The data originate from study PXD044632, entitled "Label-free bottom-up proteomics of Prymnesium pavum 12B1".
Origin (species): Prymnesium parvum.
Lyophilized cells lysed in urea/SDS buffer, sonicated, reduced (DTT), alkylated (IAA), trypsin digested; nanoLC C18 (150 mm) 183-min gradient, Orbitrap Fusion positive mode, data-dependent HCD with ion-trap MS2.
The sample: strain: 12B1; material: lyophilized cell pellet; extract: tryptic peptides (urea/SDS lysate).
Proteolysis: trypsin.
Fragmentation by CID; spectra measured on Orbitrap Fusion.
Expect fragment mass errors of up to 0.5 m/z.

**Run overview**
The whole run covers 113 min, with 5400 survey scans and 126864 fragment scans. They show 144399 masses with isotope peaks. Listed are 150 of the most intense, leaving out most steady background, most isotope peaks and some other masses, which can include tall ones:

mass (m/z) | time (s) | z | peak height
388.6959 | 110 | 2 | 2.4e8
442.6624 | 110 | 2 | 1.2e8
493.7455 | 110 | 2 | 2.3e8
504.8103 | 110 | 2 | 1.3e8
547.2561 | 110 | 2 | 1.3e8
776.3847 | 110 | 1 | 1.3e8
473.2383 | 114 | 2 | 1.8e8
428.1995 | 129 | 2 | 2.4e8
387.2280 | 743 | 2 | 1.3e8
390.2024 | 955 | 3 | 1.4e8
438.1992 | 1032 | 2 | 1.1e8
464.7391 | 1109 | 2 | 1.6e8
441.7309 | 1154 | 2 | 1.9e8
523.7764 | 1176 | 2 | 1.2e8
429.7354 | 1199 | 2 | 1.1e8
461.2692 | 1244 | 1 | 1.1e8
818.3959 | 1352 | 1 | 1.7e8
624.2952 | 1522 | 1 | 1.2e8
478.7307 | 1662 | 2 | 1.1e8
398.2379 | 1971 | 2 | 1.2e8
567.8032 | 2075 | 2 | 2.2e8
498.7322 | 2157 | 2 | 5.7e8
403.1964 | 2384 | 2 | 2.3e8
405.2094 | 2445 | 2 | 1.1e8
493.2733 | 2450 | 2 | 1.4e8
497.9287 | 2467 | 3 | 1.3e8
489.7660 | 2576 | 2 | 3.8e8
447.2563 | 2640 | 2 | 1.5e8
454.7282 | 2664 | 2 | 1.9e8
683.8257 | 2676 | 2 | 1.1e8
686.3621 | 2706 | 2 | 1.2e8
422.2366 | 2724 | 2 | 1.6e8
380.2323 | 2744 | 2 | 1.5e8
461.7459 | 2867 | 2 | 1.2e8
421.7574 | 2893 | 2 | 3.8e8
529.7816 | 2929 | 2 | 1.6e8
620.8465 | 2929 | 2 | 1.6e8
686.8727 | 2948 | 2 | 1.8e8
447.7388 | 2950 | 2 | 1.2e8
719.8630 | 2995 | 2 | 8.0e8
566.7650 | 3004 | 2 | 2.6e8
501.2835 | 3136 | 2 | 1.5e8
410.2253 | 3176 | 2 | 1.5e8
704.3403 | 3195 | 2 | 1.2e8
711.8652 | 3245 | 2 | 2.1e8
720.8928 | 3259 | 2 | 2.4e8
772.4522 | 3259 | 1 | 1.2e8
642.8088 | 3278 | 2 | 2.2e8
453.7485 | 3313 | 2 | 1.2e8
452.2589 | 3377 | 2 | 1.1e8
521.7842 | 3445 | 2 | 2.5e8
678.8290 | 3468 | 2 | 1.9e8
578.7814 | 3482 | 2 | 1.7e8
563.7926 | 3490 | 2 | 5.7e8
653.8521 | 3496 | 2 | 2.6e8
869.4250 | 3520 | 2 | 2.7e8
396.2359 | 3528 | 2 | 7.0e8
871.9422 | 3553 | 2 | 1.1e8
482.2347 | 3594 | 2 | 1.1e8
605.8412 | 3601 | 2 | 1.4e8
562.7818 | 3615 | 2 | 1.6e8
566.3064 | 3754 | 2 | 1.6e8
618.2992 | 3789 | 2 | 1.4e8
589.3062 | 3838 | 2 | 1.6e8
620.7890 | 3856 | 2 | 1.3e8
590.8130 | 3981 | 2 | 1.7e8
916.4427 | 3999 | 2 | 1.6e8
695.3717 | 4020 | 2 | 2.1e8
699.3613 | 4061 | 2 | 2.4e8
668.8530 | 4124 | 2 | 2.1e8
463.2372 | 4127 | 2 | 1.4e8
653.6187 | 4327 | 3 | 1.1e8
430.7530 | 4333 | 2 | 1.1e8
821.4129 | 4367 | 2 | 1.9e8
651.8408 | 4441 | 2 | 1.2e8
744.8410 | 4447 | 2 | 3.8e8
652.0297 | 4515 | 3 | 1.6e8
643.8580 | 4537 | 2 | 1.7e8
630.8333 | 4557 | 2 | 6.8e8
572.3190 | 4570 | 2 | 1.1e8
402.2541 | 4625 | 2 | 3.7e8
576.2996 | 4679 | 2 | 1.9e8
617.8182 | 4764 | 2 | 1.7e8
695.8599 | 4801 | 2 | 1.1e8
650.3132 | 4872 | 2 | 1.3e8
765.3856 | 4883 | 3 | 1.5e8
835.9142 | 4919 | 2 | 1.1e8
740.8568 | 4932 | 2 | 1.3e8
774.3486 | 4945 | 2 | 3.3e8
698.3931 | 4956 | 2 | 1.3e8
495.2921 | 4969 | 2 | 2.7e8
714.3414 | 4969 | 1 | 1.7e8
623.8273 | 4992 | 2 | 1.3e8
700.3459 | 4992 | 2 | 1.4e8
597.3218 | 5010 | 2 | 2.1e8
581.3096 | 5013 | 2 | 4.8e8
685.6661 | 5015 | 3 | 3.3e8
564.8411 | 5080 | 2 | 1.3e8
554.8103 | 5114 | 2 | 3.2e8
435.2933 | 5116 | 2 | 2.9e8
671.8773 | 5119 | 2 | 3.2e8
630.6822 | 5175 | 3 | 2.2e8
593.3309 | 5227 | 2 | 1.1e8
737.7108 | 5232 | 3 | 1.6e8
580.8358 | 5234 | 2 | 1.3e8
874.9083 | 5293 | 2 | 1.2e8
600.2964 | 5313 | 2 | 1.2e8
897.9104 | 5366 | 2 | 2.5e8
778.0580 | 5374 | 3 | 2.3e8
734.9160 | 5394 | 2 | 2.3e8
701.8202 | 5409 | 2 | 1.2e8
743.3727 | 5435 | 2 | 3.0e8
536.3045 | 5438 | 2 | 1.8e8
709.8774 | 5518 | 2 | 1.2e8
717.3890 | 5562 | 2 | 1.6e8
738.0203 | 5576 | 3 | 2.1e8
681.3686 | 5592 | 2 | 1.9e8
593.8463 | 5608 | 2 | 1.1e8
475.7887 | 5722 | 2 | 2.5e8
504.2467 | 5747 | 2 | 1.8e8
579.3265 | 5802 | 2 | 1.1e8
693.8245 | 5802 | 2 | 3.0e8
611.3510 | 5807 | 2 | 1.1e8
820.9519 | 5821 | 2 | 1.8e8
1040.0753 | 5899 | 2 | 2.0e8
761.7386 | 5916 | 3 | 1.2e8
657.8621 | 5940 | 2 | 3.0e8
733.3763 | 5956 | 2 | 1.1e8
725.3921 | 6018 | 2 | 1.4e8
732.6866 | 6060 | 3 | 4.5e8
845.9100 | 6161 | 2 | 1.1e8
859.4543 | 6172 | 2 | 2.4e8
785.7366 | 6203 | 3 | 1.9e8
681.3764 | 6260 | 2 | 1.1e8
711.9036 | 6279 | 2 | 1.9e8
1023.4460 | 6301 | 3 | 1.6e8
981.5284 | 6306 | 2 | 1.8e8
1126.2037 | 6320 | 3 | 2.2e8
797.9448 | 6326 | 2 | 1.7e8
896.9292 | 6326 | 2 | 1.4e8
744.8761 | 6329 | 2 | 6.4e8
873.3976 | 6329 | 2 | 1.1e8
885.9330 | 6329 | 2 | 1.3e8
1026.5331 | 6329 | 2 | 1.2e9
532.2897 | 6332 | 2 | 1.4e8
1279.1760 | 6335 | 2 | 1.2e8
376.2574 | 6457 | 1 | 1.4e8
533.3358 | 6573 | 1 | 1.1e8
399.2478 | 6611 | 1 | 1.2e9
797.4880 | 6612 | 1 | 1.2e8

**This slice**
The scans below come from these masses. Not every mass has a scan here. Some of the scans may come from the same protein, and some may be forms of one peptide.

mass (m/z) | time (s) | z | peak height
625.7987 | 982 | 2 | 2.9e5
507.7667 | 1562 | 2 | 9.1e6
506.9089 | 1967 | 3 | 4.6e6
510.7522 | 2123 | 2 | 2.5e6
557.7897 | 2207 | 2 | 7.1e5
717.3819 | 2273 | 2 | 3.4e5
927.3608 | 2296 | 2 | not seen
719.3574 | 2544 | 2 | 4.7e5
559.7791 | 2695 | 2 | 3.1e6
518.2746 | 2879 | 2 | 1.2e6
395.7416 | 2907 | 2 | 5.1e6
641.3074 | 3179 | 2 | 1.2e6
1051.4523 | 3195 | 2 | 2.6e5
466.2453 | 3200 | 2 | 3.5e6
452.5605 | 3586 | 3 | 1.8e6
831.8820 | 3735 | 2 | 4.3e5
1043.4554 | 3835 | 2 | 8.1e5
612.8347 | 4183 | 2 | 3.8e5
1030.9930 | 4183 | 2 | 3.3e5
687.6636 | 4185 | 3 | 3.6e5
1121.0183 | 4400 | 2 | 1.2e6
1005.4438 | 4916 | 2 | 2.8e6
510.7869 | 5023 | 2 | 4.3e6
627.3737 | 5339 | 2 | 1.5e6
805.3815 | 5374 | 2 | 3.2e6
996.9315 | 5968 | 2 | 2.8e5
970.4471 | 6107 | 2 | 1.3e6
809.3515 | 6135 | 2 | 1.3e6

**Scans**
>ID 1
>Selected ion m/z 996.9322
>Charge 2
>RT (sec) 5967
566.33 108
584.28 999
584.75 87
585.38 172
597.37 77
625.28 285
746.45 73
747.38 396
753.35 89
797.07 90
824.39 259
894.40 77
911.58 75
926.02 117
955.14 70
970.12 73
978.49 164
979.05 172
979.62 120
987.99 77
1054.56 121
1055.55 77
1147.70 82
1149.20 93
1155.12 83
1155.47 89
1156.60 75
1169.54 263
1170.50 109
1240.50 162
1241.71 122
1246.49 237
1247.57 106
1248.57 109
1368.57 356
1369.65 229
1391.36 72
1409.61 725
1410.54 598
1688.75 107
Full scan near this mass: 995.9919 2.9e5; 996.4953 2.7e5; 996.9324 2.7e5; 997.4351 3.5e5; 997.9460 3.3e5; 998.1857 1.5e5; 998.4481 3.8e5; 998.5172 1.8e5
Fragment assignments: y6 (584.28), y7 +Y (747.38), y8 +F (894.40), y9 +C(+57.02) (1054.56), y10 +D (1169.54), y11 +A (1240.50), y12 +Q (1368.57), b6 (625.28), b7 +Q (753.35), b8 +A (824.39), b11 +DC(+57.02)F (1246.49), b12 +Y (1409.61), y6-H2O (566.33), a6 (597.37), precursor-H2O++ (987.99), y9 13C (1055.55), y10 13C (1170.50), b11 13C (1247.57), y12 13C (1369.65), b12 13C (1410.54)
Putative peptide: (-17.03)-QLGEDVQADC(+57.02)FYPDGPAK
ID confidence: high, 90%

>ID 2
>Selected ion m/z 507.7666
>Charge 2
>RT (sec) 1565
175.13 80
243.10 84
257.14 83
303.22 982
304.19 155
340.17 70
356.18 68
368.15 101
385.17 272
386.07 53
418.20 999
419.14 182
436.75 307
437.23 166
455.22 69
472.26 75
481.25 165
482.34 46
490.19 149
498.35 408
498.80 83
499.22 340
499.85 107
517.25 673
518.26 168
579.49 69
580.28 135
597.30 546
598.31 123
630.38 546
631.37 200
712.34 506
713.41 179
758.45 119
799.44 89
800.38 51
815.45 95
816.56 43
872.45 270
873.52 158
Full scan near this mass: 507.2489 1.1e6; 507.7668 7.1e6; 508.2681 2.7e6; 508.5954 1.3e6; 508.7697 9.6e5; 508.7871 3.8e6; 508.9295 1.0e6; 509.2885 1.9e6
Fragment assignments: y1 +R (175.13), y2 +Q (303.22), y3 +D (418.20), y4 +V (517.25), y5 +L (630.38), y6 +Q (758.45), y7 +G (815.45), y8 +G (872.45), y8++ (436.75), y9++ +A (472.26), b4 (257.14), b5 +Q (385.17), b6 +L (498.35), b7 +V (597.30), b8 +D (712.34), b5-NH3 (368.15), b6-NH3 (481.25), b7-H2O (579.49), b7-NH3 (580.28), precursor-H2O++ (498.80), b5 13C (386.07), y3 13C (419.14), b6-NH3 13C (482.34), y4 13C (518.26), b7 13C (598.31), y5 13C (631.37), b8 13C (713.41), y7 13C (816.56), y8 13C (873.52)
Putative peptide: AAGGQLVDQR
ID confidence: moderate, 65%
Alternative assignments: AAGGQIVDQR (very low, 35%)

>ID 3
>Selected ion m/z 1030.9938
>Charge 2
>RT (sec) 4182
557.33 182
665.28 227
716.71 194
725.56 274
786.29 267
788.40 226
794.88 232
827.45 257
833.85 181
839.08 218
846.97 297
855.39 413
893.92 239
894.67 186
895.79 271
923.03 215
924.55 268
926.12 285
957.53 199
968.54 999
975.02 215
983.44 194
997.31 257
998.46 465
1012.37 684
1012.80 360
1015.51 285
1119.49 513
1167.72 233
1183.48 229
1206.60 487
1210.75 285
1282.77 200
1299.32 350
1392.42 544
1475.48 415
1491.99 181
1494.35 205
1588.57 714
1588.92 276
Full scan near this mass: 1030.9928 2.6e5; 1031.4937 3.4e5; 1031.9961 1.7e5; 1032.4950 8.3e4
Fragment assignments: y11 (1119.49), y12 +S (1206.60), y13 +W (1392.42), y15 +PV (1588.57), y15++ (794.88), b8 (855.39), b12 (1183.48), b13 +V (1282.77), y10-NH3 (1015.51), b9-H2O (924.55), a8 (827.45)
Putative peptide: IAAGC(+57.02)PVWSSPGVQTQM(+15.99)GAK
ID confidence: high, 90%

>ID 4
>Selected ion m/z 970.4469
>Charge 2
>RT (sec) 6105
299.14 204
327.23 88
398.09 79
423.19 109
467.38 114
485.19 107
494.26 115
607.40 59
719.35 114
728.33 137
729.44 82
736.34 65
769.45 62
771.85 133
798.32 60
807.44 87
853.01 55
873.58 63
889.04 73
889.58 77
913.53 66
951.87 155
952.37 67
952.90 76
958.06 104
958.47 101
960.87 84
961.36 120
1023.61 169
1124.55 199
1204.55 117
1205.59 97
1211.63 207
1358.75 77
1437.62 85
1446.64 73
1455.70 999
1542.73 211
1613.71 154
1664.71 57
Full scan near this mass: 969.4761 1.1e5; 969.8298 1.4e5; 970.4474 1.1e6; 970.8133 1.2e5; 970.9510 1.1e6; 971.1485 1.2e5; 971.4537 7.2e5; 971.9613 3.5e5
Fragment assignments: y3 +FEK (423.19), y4 +A (494.26), y5 +L (607.40), y6 +E (736.34), y9 +SAE (1023.61), y10 +T (1124.55), y11 +S (1211.63), y12 +F (1358.75), y13 +P (1455.70), y13++ (728.33), y14 +S (1542.73), y14++ (771.85), y15 +A (1613.71), y15++ (807.44), y16++ +Y (889.04), b2 +YY (327.23), b3 +A (398.09), b4 +S (485.19), b11 (1204.55), b13 +EL (1446.64), b15 +AF (1664.71), y13-H2O (1437.62), b7-H2O (798.32), a2 (299.14), y6-NH3 or y13-H2O++ (719.35), precursor-H2O++ (961.36), b11 13C (1205.59)
Putative peptide: YYASPFSTSAEELAFEK
ID confidence: very high, 99%

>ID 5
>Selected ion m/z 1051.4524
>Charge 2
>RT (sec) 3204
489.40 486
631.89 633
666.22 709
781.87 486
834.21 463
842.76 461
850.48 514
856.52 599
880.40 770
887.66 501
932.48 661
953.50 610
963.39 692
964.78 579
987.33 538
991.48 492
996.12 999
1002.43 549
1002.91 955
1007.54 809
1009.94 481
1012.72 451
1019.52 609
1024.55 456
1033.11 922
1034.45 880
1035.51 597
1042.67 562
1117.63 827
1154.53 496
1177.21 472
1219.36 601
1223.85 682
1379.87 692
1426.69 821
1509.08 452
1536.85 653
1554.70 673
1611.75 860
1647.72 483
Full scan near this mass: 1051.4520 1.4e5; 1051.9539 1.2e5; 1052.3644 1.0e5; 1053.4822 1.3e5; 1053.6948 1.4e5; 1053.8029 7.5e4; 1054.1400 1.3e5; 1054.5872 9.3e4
Fragment assignments: y8 (880.40), y10 +GS (1024.55), y14 (1426.69), y15 +Q (1554.70), b9 (963.39), precursor-H2O++ (1042.67)
Putative peptide: GETM(+15.99)IQGETDGSSYNNGGLR
ID confidence: high, 90%

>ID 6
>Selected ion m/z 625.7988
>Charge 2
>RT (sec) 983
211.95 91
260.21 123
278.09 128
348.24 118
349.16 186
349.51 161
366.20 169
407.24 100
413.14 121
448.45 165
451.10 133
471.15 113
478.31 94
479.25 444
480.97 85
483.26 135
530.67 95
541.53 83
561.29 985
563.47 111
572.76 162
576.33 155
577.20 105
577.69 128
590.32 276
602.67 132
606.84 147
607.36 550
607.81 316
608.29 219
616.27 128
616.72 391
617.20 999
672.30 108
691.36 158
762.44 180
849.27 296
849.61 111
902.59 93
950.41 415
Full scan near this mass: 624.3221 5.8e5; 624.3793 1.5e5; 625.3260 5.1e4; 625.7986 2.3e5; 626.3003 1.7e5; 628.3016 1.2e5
Fragment assignments: y3 +SSR (349.16), y4 +V (448.45), y6 +NE (691.36), y7 +A (762.44), y8 +S (849.27), y9 +T (950.41), y12++ +TGA (590.32), b10 (902.59), b6-H2O (471.15), precursor-H2O++ (617.20)
Putative peptide: ATGATSANEVSSR
ID confidence: very high, 99%

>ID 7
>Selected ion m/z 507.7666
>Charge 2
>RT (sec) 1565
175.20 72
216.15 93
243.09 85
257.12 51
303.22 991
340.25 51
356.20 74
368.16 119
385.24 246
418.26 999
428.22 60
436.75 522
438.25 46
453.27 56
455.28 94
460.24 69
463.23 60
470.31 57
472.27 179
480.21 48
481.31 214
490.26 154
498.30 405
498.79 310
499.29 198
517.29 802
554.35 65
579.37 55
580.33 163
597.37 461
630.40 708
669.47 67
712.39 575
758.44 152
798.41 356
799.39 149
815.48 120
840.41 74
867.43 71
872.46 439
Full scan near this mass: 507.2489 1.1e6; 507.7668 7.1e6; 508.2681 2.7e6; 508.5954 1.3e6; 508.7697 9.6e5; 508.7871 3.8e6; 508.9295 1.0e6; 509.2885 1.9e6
Fragment assignments: y1 +R (175.20), y2 +Q (303.22), y3 +D (418.26), y4 +V (517.29), y5 +L (630.40), y6 +Q (758.44), y7 +G (815.48), y8 +G (872.46), y8++ (436.75), y9++ +A (472.27), b4 (257.12), b5 +Q (385.24), b6 +L (498.30), b7 +V (597.37), b8 +D (712.39), b9 +Q (840.41), y7-NH3 (798.41), y9-H2O++ (463.23), b5-NH3 (368.16), b6-H2O (480.21), b6-NH3 (481.31), b7-H2O (579.37), b7-NH3 (580.33), a6 (470.31), precursor-H2O++ (498.79), y7-NH3 13C (799.39)
Putative peptide: AAGGQLVDQR
ID confidence: moderate, 65%
Alternative assignments: AAGGQIVDQR (very low, 35%)

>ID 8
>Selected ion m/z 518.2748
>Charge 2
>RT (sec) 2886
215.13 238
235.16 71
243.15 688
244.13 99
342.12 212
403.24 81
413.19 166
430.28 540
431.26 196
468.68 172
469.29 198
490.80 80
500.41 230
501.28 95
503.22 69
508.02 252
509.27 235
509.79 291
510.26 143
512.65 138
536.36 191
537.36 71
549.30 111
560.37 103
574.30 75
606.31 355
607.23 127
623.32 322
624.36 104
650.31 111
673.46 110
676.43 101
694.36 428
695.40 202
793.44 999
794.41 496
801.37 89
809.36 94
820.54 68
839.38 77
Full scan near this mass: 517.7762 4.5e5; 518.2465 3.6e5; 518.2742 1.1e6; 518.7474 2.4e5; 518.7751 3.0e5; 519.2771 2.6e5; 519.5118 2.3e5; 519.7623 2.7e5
Fragment assignments: y5 (536.36), y6 +S (623.32), y7 +A (694.36), y8 +V (793.44), b2 +IE (243.15), b3 +V (342.12), b4 +A (413.19), b5 +S (500.41), y6-NH3 (606.31), a2 (215.13), b5 13C (501.28), y5 13C (537.36), y6-NH3 13C (607.23), y6 13C (624.36), y7 13C (695.40), y8 13C (794.41)
Putative peptide: IEVASGFQGK
ID confidence: high, 90%

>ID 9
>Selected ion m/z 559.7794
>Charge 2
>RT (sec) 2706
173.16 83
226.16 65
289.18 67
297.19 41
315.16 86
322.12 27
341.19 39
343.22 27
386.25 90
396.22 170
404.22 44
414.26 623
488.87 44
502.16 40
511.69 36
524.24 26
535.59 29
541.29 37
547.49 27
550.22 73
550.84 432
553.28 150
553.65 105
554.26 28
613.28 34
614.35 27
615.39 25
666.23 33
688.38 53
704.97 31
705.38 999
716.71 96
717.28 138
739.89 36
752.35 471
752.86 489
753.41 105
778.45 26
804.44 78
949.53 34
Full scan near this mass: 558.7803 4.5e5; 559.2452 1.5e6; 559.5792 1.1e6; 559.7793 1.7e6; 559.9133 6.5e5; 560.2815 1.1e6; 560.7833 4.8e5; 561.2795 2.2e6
Fragment assignments: y2 +FR (322.12), y6 (705.38), y7 +V (804.44), y9++ +TA (488.87), y10++ +A (524.24), b4 (315.16), b5 +V (414.26), y6-NH3 (688.38), b3-H2O (226.16), b4-H2O (297.19), b5-H2O (396.22), b7-H2O (550.22), a5 (386.25), precursor-H2O++ (550.84)
Putative peptide: AATAVPGNDFR
ID confidence: very high, 99%

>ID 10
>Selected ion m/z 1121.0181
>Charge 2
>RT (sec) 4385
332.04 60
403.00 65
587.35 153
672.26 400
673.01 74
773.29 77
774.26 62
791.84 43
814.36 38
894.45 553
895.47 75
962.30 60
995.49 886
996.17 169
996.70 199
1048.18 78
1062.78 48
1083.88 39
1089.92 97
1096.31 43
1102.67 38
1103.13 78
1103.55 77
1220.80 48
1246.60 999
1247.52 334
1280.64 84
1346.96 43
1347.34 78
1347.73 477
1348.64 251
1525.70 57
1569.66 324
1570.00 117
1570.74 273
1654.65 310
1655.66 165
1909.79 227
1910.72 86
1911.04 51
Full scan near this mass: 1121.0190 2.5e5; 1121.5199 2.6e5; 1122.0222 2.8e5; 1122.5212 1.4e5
Fragment assignments: y3 +PSE (332.04), y6 +PDQ (672.26), y7 +T (773.29), y12 (1246.60), y13 +T (1347.73), y16 +PPL (1654.65), b6 (587.35), b9 +PPL (894.45), b10 +T (995.49), b13 +PST (1280.64), b16 +STT (1569.66), b19 +PDQ (1909.79), b9 13C (895.47), y12 13C (1247.52), y13 13C (1348.64), y16 13C (1655.66), b19 13C (1910.72)
Putative peptide: LASGEEPPLTPSTSTTPDQPSE
ID confidence: high, 90%

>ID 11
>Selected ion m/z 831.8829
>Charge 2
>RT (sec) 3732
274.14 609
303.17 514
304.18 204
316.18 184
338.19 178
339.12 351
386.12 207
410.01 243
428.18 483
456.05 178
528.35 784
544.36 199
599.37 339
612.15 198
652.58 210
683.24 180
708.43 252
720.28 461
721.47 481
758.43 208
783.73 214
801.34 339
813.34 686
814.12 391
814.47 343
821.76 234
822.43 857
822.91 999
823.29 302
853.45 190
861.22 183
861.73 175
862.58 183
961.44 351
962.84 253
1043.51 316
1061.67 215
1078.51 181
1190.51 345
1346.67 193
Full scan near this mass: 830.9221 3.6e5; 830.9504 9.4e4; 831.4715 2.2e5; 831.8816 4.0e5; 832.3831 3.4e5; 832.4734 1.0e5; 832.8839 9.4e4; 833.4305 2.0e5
Fragment assignments: y3 +AGR (303.17), y5 +PQ (528.35), y6 +A (599.37), y8 +SD (801.34), y10 +NQ (1043.51), y11 +F (1190.51), y13 +GV (1346.67), precursor-H2O++ (822.91)
Putative peptide: QGMGVFNQSDAPQAGR
ID confidence: high, 90%

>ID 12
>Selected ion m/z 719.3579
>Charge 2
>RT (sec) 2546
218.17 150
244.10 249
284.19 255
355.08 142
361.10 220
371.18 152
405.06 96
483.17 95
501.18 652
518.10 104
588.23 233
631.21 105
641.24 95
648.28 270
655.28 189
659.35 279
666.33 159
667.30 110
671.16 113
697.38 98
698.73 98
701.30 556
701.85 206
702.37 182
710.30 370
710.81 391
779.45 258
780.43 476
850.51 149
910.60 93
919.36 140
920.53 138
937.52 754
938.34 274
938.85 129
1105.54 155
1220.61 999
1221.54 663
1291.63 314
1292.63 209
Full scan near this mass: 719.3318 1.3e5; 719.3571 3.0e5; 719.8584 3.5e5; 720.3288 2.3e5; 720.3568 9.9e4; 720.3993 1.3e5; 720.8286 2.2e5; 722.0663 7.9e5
Fragment assignments: y2 +AK (218.17), y5 +PAD (501.18), y6 +S (588.23), y7 +A (659.35), b5 (648.28), b6 +M (779.45), b7 +A (850.51), b8 +S (937.52), b10 +PA (1105.54), b11 +D (1220.61), b12 +A (1291.63), b5-NH3 (631.21), b8-H2O (919.36), y12++ or y7-H2O (641.24), precursor-H2O++ (710.81), b8 13C (938.34), b11 13C (1221.54), b12 13C (1292.63)
Putative peptide: RYNTLMASPADAK
ID confidence: very high, 99%

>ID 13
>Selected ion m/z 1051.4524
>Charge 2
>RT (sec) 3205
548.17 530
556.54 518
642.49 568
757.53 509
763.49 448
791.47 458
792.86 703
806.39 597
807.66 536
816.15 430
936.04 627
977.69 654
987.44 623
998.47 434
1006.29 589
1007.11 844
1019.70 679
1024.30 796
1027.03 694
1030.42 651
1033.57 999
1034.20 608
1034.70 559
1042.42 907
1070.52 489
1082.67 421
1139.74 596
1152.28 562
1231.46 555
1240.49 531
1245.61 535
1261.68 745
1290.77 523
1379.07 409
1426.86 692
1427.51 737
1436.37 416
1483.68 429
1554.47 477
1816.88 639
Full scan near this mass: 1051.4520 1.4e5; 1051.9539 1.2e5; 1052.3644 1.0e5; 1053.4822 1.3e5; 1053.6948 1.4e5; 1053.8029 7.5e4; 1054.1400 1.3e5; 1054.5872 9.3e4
Fragment assignments: y11 (1139.74), y12 +T (1240.49), y14 +GE (1426.86), b5 (548.17), precursor-H2O++ (1042.42)
Putative peptide: GETM(+15.99)IQGETDGSSYNNGGLR
ID confidence: high, 90%

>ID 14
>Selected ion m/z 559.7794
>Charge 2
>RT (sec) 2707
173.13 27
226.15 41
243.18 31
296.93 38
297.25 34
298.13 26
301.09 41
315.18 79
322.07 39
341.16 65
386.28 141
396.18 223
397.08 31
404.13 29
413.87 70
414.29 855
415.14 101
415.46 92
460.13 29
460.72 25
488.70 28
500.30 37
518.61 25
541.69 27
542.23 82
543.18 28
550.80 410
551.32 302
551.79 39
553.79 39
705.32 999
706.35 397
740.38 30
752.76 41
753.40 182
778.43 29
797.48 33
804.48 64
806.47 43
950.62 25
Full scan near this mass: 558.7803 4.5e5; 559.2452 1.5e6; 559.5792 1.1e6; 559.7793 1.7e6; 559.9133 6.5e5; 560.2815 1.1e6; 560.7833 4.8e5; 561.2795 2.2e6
The same precursor as scan 9 and at about the same time. Recurring here: that scan's b4, b5, y2, y6, y7 and y9++.
Fragment assignments: y2 +FR (322.07), y6 (705.32), y7 +V (804.48), y9++ +TA (488.70), b4 (315.18), b5 +V (414.29), b9 (797.48), b3-H2O (226.15), b4-H2O (297.25), b5-H2O (396.18), a5 (386.28), precursor-H2O++ (550.80), b5-H2O 13C (397.08), b5 13C (415.14), y6 13C (706.35)
Putative peptide: AATAVPGNDFR
ID confidence: very high, 99%

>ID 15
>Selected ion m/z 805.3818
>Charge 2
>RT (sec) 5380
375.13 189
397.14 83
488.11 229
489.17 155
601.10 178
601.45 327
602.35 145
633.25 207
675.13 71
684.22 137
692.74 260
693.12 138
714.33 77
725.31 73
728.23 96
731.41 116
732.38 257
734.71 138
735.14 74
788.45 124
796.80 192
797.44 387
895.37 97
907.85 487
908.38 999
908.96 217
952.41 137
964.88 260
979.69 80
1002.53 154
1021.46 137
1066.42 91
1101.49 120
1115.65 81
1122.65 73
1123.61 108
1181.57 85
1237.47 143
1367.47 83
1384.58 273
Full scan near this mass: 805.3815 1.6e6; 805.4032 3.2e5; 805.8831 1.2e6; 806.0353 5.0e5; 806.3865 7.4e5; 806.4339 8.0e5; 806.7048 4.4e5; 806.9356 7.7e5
Fragment assignments: y6 (731.41), y10 (1122.65), b4 (488.11), y6-NH3 (714.33)
Putative peptide: IIFNGNGYGEDWPK
ID confidence: low, 60%

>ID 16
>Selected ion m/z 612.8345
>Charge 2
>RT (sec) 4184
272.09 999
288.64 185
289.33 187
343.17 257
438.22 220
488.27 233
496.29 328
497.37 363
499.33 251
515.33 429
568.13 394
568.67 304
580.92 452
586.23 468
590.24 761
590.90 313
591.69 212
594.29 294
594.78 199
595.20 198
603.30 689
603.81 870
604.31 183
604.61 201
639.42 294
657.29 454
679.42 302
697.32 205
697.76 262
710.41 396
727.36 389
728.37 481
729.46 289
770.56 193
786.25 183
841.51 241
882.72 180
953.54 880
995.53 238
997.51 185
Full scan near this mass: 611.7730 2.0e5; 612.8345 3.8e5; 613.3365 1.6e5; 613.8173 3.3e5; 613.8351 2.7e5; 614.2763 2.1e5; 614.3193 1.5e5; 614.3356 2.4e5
Fragment assignments: y2 +PR (272.09), y3 +A (343.17), y5 +DG (515.33), y6 +A (586.23), y7 +A (657.29), y8 +L (770.56), y9 +A (841.51), b8 (639.42), b9 +A (710.41), b12 +DGA (953.54), precursor-H2O++ (603.81)
Putative peptide: GAALAALAADGAPR
ID confidence: very high, 99%

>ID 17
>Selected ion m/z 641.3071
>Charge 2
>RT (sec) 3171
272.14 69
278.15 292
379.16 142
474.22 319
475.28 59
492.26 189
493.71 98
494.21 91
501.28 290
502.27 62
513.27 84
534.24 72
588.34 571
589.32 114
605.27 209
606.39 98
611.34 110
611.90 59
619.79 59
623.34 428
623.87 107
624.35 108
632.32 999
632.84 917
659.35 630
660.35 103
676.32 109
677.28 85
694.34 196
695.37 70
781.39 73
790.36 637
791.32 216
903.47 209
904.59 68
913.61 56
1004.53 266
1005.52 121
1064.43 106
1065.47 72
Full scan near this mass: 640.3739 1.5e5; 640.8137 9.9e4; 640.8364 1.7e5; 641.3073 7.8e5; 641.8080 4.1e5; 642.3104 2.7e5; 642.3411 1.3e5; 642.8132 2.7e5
Against scan 12, this peptide measures about 156.10 Da lighter. The peaks in common include that scan's y5, y6 and y7. Moved by the same mass: scan 12's b5 to 492.26 (b4 here), b6 to 623.34 (b5 here), b7 to 694.34 (b6 here), b8 to 781.39 (b7 here), b11 to 1064.43 (b10 here).
Fragment assignments: y5 (501.28), y6 +S (588.34), y7 +A (659.35), y8 +M (790.36), y9 +L (903.47), y10 +T (1004.53), b2 +YN (278.15), b3 +T (379.16), b4 +L (492.26), b5 +M (623.34), b6 +A (694.34), b7 +S (781.39), b10 +PAD (1064.43), b4-H2O (474.22), b5-H2O (605.27), b6-H2O (676.32), precursor-H2O++ (632.32), y5 13C (502.27), y6 13C (589.32), b5-H2O 13C (606.39), y7 13C (660.35), b6 13C (695.37), y8 13C (791.32), y9 13C (904.59), y10 13C (1005.52), b10 13C (1065.47)
Putative peptide: YNTLMASPADAK
ID confidence: very high, 99%

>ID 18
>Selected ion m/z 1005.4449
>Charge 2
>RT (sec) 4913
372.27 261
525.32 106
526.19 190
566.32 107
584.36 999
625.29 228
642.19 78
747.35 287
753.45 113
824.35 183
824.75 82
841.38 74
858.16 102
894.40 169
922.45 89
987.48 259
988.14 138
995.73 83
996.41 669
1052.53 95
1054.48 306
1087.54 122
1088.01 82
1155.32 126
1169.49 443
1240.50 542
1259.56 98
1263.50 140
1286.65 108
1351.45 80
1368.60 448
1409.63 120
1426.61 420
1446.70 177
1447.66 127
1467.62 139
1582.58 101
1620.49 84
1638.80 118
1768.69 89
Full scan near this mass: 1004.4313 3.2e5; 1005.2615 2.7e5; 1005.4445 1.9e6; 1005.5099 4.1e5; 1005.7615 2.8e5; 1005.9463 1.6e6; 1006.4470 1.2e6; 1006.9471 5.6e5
Against scan 1, this peptide measures about 17.03 Da heavier. The peaks in common include scan 1's y6, y7, y8, y9, y10, y11 and y12. Moved by the same mass: scan 1's b6 to 642.19, b8 to 841.38, b11 to 1263.50, b12 to 1426.61.
Fragment assignments: y4 (372.27), y6 +PD (584.36), y7 +Y (747.35), y8 +F (894.40), y9 +C(+57.02) (1054.48), y10 +D (1169.49), y11 +A (1240.50), y12 +Q (1368.60), y13 +V (1467.62), y14 +D (1582.58), y16 +GE (1768.69), b6 (642.19), b8 +QA (841.38), b11 +DC(+57.02)F (1263.50), b12 +Y (1426.61), b14 +PD (1638.80), y6-H2O (566.32), y12-NH3 (1351.45), b5-H2O (525.32), b5-NH3 (526.19), b6-NH3 (625.29), b7-NH3 (753.45), b8-NH3 (824.35), b12-NH3 (1409.63), precursor-H2O++ (996.41)
Putative peptide: QLGEDVQADC(+57.02)FYPDGPAK
ID confidence: very high, 99%

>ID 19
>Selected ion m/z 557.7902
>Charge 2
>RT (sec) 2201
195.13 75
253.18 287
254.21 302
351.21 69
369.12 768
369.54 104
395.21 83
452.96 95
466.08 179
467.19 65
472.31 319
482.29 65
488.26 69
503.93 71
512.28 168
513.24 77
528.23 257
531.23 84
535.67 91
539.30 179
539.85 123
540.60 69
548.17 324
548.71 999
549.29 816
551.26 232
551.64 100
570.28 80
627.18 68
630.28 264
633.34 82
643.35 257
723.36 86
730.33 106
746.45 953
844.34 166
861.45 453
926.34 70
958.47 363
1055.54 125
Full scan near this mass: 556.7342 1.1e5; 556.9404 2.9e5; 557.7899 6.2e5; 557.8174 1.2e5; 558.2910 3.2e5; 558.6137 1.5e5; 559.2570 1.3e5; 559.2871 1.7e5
Fragment assignments: y4++ (253.18), y5 +Q (633.34), y6 +L (746.45), y7 +D (861.45), y8 +P (958.47), b2 +RP (254.21), b3 +D (369.12), b4 +L (482.29), b6 +QL (723.36), y4-NH3 (488.26), y7-NH3 (844.34), b3-H2O (351.21), precursor-H2O++ (548.71)
Putative peptide: RPDLQLC(+57.02)GR
ID confidence: very high, 99%

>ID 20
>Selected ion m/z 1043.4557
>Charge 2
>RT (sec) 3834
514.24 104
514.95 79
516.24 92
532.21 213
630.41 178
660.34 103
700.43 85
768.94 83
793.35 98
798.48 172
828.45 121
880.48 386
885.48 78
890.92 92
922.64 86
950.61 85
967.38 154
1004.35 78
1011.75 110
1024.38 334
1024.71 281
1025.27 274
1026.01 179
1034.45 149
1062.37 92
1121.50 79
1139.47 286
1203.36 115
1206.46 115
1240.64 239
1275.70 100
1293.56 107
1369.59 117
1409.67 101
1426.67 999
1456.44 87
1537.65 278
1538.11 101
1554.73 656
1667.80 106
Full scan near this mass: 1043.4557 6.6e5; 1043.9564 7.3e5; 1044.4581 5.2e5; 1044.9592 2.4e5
Compared with scan 5, the neutral mass is about 15.99 Da lighter. Shared peaks include scan 5's y8, y10, y14 and y15.
Fragment assignments: y5 (516.24), y6 +N (630.41), y7 +Y (793.35), y8 +S (880.48), y9 +S (967.38), y10 +G (1024.38), y11 +D (1139.47), y12 +T (1240.64), y13 +E (1369.59), y14 +G (1426.67), y15 +Q (1554.73), y16 +I (1667.80), y18++ +TM (950.61), b5 (532.21), b6 +Q (660.34), b10 (1062.37), b12 +GS (1206.46), b13 +S (1293.56), y11-H2O (1121.50), y14-NH3 (1409.67), y15-NH3 (1537.65), y15-H2O++ (768.94), y17-H2O++ (890.92), b5-H2O (514.24), b7-NH3 (700.43), b8-H2O (828.45)
Putative peptide: GETMIQGETDGSSYNNGGLR
ID confidence: very high, 99%

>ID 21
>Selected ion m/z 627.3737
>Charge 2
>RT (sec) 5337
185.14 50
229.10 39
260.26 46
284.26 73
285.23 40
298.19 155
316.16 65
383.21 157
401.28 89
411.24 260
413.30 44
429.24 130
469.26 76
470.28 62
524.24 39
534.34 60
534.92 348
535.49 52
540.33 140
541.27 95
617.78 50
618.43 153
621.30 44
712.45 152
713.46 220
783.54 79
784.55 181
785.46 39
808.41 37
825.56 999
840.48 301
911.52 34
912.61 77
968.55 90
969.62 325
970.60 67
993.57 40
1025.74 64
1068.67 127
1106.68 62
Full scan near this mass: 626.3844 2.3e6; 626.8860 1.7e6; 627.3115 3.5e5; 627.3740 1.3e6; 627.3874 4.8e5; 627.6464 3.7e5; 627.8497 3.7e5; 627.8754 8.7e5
Fragment assignments: y2 +IK (260.26), y8 (825.56), y10 +SI (1025.74), b2 +ID (229.10), b3 +S (316.16), b4 +I (429.24), y8-NH3 (808.41), b3-H2O (298.19), b4-H2O (411.24), b6-H2O (621.30), a4 (401.28), precursor-H2O++ (618.43)
Putative peptide: IDSIPIANGIIK
ID confidence: high, 90%

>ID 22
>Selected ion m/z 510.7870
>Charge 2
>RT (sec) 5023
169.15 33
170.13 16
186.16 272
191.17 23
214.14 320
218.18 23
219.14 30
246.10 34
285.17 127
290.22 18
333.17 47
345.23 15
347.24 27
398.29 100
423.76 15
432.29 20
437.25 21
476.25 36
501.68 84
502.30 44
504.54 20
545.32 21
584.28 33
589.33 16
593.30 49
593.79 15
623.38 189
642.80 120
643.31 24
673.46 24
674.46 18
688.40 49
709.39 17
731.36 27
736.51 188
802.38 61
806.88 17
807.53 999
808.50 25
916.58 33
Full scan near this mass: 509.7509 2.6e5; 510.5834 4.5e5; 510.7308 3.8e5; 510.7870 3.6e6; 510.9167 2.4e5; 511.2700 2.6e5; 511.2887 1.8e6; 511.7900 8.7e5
Fragment assignments: y3 +SLK (347.24), y4 +E (476.25), y5 +F (623.38), y6 +L (736.51), y7 +A (807.53), b2 +NV (214.14), b3 +A (285.17), b4 +L (398.29), b5 +F (545.32), a2 (186.16), precursor-H2O++ (501.68), y7 13C (808.50)
Putative peptide: NVALFESLK
ID confidence: very high, 99%

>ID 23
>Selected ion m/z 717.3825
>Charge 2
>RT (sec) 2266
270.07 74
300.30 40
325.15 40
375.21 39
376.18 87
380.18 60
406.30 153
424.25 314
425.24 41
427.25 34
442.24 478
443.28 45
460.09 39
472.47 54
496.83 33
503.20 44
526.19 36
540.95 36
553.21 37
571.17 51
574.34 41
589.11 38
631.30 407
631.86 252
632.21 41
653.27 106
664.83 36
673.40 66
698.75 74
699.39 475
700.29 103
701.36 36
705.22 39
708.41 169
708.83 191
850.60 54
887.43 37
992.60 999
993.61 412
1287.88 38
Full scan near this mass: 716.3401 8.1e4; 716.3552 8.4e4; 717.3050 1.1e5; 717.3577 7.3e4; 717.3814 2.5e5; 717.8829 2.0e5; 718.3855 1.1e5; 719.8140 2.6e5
Fragment assignments: y3 +VEK (375.21), y4 +P (472.47), y10 (992.60), y10++ (496.83), y13++ +PTA (631.30), b3 +TAP (270.07), b5 +TA (442.24), b14 (1287.88), y5-NH3 (526.19), b5-H2O (424.25), precursor-H2O++ (708.41), b5-H2O 13C (425.24), b5 13C (443.28), y10 13C (993.61)
Putative peptide: TAPTAPPPSAAPVEK
ID confidence: very high, 99%

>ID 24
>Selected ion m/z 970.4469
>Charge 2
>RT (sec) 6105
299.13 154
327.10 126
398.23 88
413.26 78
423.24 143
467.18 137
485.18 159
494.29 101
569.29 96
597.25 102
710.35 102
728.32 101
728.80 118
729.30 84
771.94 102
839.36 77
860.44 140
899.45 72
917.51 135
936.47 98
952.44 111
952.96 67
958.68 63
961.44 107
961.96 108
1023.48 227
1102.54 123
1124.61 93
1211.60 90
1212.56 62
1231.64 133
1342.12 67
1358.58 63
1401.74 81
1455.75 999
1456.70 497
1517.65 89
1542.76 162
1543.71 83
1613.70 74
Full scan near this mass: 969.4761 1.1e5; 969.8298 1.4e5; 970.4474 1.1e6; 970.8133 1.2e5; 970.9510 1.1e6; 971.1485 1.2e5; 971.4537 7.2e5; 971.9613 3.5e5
Same precursor as scan 4 and at about the same time. The peaks in common include scan 4's y10, y11, y12, y13, y13++, y14, y14++ and y15.
Fragment assignments: y3 +FEK (423.24), y4 +A (494.29), y8 (936.47), y9 +S (1023.48), y10 +T (1124.61), y11 +S (1211.60), y12 +F (1358.58), y13 +P (1455.75), y13++ (728.32), y14 +S (1542.76), y14++ (771.94), y15 +A (1613.70), b2 +YY (327.10), b3 +A (398.23), b4 +S (485.18), b6 +PF (729.30), b8 +ST (917.51), b14 (1517.65), b4-H2O (467.18), b8-H2O (899.45), a2 (299.13), precursor-H2O++ (961.44), y11 13C (1212.56), y13 13C (1456.70), y14 13C (1543.71)
Putative peptide: YYASPFSTSAEELAFEK
ID confidence: very high, 99%

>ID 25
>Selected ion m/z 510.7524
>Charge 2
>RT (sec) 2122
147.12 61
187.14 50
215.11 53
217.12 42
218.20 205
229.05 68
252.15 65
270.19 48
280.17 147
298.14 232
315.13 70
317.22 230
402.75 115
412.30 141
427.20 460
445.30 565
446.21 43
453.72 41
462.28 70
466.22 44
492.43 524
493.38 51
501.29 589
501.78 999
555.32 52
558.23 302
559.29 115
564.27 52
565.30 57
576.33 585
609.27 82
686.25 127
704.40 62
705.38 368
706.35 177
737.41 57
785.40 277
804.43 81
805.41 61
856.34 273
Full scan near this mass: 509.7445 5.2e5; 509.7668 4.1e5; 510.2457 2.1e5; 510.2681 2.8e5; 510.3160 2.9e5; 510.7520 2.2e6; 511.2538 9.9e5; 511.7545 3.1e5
Fragment assignments: y1 +K (147.12), y2 +A (218.20), y3 +V (317.22), y4 +Q (445.30), y5 +M (576.33), y6 +E (705.38), y7 +V (804.43), y7++ (402.75), b2 +ES (217.12), b6 (704.40), b3-H2O (298.14), b4-H2O (427.20), b5-H2O (558.23), b6-H2O (686.25), b7-H2O (785.40), b8-H2O (856.34), precursor-H2O++ (501.78), y6 13C (706.35)
Putative peptide: ESVEMQVAK
ID confidence: very high, 99%

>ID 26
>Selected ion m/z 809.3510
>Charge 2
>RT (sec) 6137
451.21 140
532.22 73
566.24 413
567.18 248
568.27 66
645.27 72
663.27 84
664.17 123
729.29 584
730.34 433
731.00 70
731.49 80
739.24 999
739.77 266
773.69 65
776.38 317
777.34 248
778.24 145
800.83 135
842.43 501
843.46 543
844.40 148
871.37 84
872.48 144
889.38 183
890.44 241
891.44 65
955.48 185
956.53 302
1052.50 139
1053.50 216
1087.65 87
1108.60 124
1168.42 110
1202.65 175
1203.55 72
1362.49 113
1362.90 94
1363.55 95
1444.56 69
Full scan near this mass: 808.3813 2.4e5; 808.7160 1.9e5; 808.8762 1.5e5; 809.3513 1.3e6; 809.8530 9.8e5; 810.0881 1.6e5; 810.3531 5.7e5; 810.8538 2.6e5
Fragment assignments: y3 +FER (451.21), y4 +D (566.24), y5 +Y (729.29), y6 +L (842.43), y7 +I (955.48), y13++ (773.69), b6 (532.22), b7 +M (663.27), b8 +I (776.38), b9 +L (889.38), b10 +Y (1052.50), b7-H2O (645.27), b9-H2O (871.37)
Putative peptide: AGGAC(+57.02)DMILYDFER
ID confidence: very high, 99%

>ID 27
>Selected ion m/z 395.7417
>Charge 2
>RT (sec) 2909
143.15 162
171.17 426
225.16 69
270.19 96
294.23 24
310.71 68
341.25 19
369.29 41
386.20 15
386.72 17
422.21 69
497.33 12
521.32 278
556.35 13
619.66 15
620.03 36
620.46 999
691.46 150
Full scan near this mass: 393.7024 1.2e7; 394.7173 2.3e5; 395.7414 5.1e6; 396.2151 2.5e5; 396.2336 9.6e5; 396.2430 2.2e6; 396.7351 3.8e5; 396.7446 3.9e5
Fragment assignments: y2 +FK (294.23), y3 +Q (422.21), y4 +V (521.32), y5 +V (620.46), y5++ (310.71), y6 +A (691.46), b2 +VA (171.17), b3 +V (270.19), b4 +V (369.29), b5 +Q (497.33), a2 (143.15)
Putative peptide: VAVVQFK
ID confidence: high, 95%

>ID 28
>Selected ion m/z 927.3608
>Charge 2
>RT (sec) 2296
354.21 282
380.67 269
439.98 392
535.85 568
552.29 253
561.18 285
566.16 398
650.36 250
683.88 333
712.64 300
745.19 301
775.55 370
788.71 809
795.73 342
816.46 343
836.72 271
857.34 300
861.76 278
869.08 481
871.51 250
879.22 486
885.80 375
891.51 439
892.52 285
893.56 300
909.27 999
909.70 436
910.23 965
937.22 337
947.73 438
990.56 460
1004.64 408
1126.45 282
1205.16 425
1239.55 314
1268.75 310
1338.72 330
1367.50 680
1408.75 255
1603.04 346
Fragment assignments: y11 (1408.75), b10 (1239.55), b11 +Q (1367.50)
Putative peptide: GQEMC(+57.02)DHYMSQPNEK
ID confidence: low, 60%

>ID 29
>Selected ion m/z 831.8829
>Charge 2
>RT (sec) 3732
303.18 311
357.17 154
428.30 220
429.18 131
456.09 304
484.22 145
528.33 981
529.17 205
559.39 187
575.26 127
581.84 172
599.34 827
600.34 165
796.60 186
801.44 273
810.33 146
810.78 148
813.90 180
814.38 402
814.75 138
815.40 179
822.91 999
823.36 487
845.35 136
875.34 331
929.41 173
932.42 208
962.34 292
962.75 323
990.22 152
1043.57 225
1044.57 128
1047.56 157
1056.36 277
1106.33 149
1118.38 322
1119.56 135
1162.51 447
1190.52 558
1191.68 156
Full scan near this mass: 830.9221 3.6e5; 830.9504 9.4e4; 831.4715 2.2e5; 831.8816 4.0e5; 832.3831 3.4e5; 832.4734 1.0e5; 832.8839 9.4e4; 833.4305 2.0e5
Same precursor as scan 11 and at about the same time. The peaks in common include that scan's y3, y5, y6, y8, y10 and y11.
Fragment assignments: y3 +AGR (303.18), y5 +PQ (528.33), y6 +A (599.34), y8 +SD (801.44), y9 +Q (929.41), y10 +N (1043.57), y11 +F (1190.52), b4-NH3 (357.17), b8-NH3 (845.35), b9-NH3 (932.42), precursor-H2O++ (822.91), y5 13C (529.17), y6 13C (600.34), y10 13C (1044.57), y11 13C (1191.68)
Putative peptide: QGMGVFNQSDAPQAGR
ID confidence: high, 90%

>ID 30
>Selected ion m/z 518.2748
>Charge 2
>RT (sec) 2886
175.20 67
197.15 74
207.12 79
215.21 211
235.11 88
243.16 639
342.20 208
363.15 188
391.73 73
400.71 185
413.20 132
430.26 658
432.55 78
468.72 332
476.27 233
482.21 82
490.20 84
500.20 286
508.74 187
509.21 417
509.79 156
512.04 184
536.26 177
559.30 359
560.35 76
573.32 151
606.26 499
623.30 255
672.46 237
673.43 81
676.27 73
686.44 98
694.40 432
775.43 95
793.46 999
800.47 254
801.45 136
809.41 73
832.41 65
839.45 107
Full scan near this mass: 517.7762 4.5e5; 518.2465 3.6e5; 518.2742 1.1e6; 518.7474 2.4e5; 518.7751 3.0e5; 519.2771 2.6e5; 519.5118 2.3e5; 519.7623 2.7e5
Same precursor as scan 8 and at about the same time. Recurring here: scan 8's b2, b3, b4, b5, y5, y6, y7 and y8.
Fragment assignments: y5 (536.26), y6 +S (623.30), y7 +A (694.40), y8 +V (793.46), b2 +IE (243.16), b3 +V (342.20), b4 +A (413.20), b5 +S (500.20), b8 +GFQ (832.41), y6-NH3 (606.26), y8-H2O (775.43), b5-H2O (482.21), a2 (215.21), precursor-H2O++ (509.21)
Putative peptide: IEVASGFQGK
ID confidence: very high, 99%

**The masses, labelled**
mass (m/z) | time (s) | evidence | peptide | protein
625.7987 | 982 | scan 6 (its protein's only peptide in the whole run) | ATGATSANEVSSR | Kinesin-like protein (A0AB34K7I7) (rests on one peptide)
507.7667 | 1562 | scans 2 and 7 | AAGGQLVDQR (I or L uncertain) | DUF6815 domain-containing protein (A0AB34IVD7)
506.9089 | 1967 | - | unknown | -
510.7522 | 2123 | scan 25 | ESVEMQVAK | GS catalytic domain-containing protein (A0AB34ISR6)
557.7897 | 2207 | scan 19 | RPDLQLC(+57.02)GR | GS catalytic domain-containing protein (A0AB34ISR6)
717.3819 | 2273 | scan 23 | TAPTAPPPSAAPVEK | Uncharacterized protein (A0AB34K7Q3)
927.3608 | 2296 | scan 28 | GQEMC(+57.02)DHYMSQPNEK (uncertain) | GS catalytic domain-containing protein (A0AB34ISR6), if the peptide is right
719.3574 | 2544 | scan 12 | RYNTLMASPADAK | DUF6815 domain-containing protein (A0AB34IVD7)
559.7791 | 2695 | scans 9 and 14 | AATAVPGNDFR | GS catalytic domain-containing protein (A0AB34ISR6)
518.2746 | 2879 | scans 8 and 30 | IEVASGFQGK | YdbS-like PH domain-containing protein (A0AB34JZX6)
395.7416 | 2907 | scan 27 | VAVVQFK | DUF6815 domain-containing protein (A0AB34IVD7)
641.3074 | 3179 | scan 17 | YNTLMASPADAK | DUF6815 domain-containing protein (A0AB34IVD7)
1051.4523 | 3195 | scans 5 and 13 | GETM(+15.99)IQGETDGSSYNNGGLR | GS catalytic domain-containing protein (A0AB34ISR6)
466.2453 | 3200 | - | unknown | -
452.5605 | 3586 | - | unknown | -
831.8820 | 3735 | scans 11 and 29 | QGMGVFNQSDAPQAGR | Uncharacterized protein (A0AB34K7Q3)
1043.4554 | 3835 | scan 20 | GETMIQGETDGSSYNNGGLR | GS catalytic domain-containing protein (A0AB34ISR6)
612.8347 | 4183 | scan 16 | GAALAALAADGAPR | HEAT repeat-containing protein 1 (A0AB34IH33)
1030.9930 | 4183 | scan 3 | IAAGC(+57.02)PVWSSPGVQTQM(+15.99)GAK | DUF6815 domain-containing protein (A0AB34IVD7)
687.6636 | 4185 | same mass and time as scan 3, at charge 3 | IAAGC(+57.02)PVWSSPGVQTQM(+15.99)GAK | DUF6815 domain-containing protein (A0AB34IVD7)
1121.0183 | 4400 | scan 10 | LASGEEPPLTPSTSTTPDQPSE | YdbS-like PH domain-containing protein (A0AB34JZX6)
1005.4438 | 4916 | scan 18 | QLGEDVQADC(+57.02)FYPDGPAK | YdbS-like PH domain-containing protein (A0AB34JZX6)
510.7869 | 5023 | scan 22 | NVALFESLK | GS catalytic domain-containing protein (A0AB34ISR6)
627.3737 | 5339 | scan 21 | IDSIPIANGIIK | DUF6815 domain-containing protein (A0AB34IVD7)
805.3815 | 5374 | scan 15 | IIFNGNGYGEDWPK (uncertain) | GS catalytic domain-containing protein (A0AB34ISR6), if the peptide is right
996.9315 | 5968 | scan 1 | (-17.03)-QLGEDVQADC(+57.02)FYPDGPAK | YdbS-like PH domain-containing protein (A0AB34JZX6)
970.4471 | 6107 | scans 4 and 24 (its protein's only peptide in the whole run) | YYASPFSTSAEELAFEK | Coatomer subunit zeta (A0AB34K0A3) (rests on one peptide)
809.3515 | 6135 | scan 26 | AGGAC(+57.02)DMILYDFER | DUF6815 domain-containing protein (A0AB34IVD7)

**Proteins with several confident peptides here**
- Scans 1, 8, 10, 18 and 30: 3 peptides of YdbS-like PH domain-containing protein (AB1Y20_014949, A0AB34JZX6). These scans cover residues 123-132, 186-203 and 209-230 of its 230 residues.
- Scans 2, 3, 7, 12, 17, 21, 26 and 27: 7 peptides of DUF6815 domain-containing protein (AB1Y20_007613, A0AB34IVD7). These scans cover residues 47-59, 62-68, 86-111, 154-173 and 296-305 of its 461 residues.
- Scans 5, 9, 13, 14, 19, 20, 22 and 25: 5 peptides of GS catalytic domain-containing protein (AB1Y20_008876, A0AB34ISR6). These scans cover residues 140-159, 249-257, 411-421, 583-591 and 688-696 of its 750 residues. Scans 15 and 28 may belong here too.
- Scans 11, 23 and 29: 2 peptides of Uncharacterized protein (AB1Y20_001424, A0AB34K7Q3). These scans cover residues 138-152 and 473-488 of its 530 residues.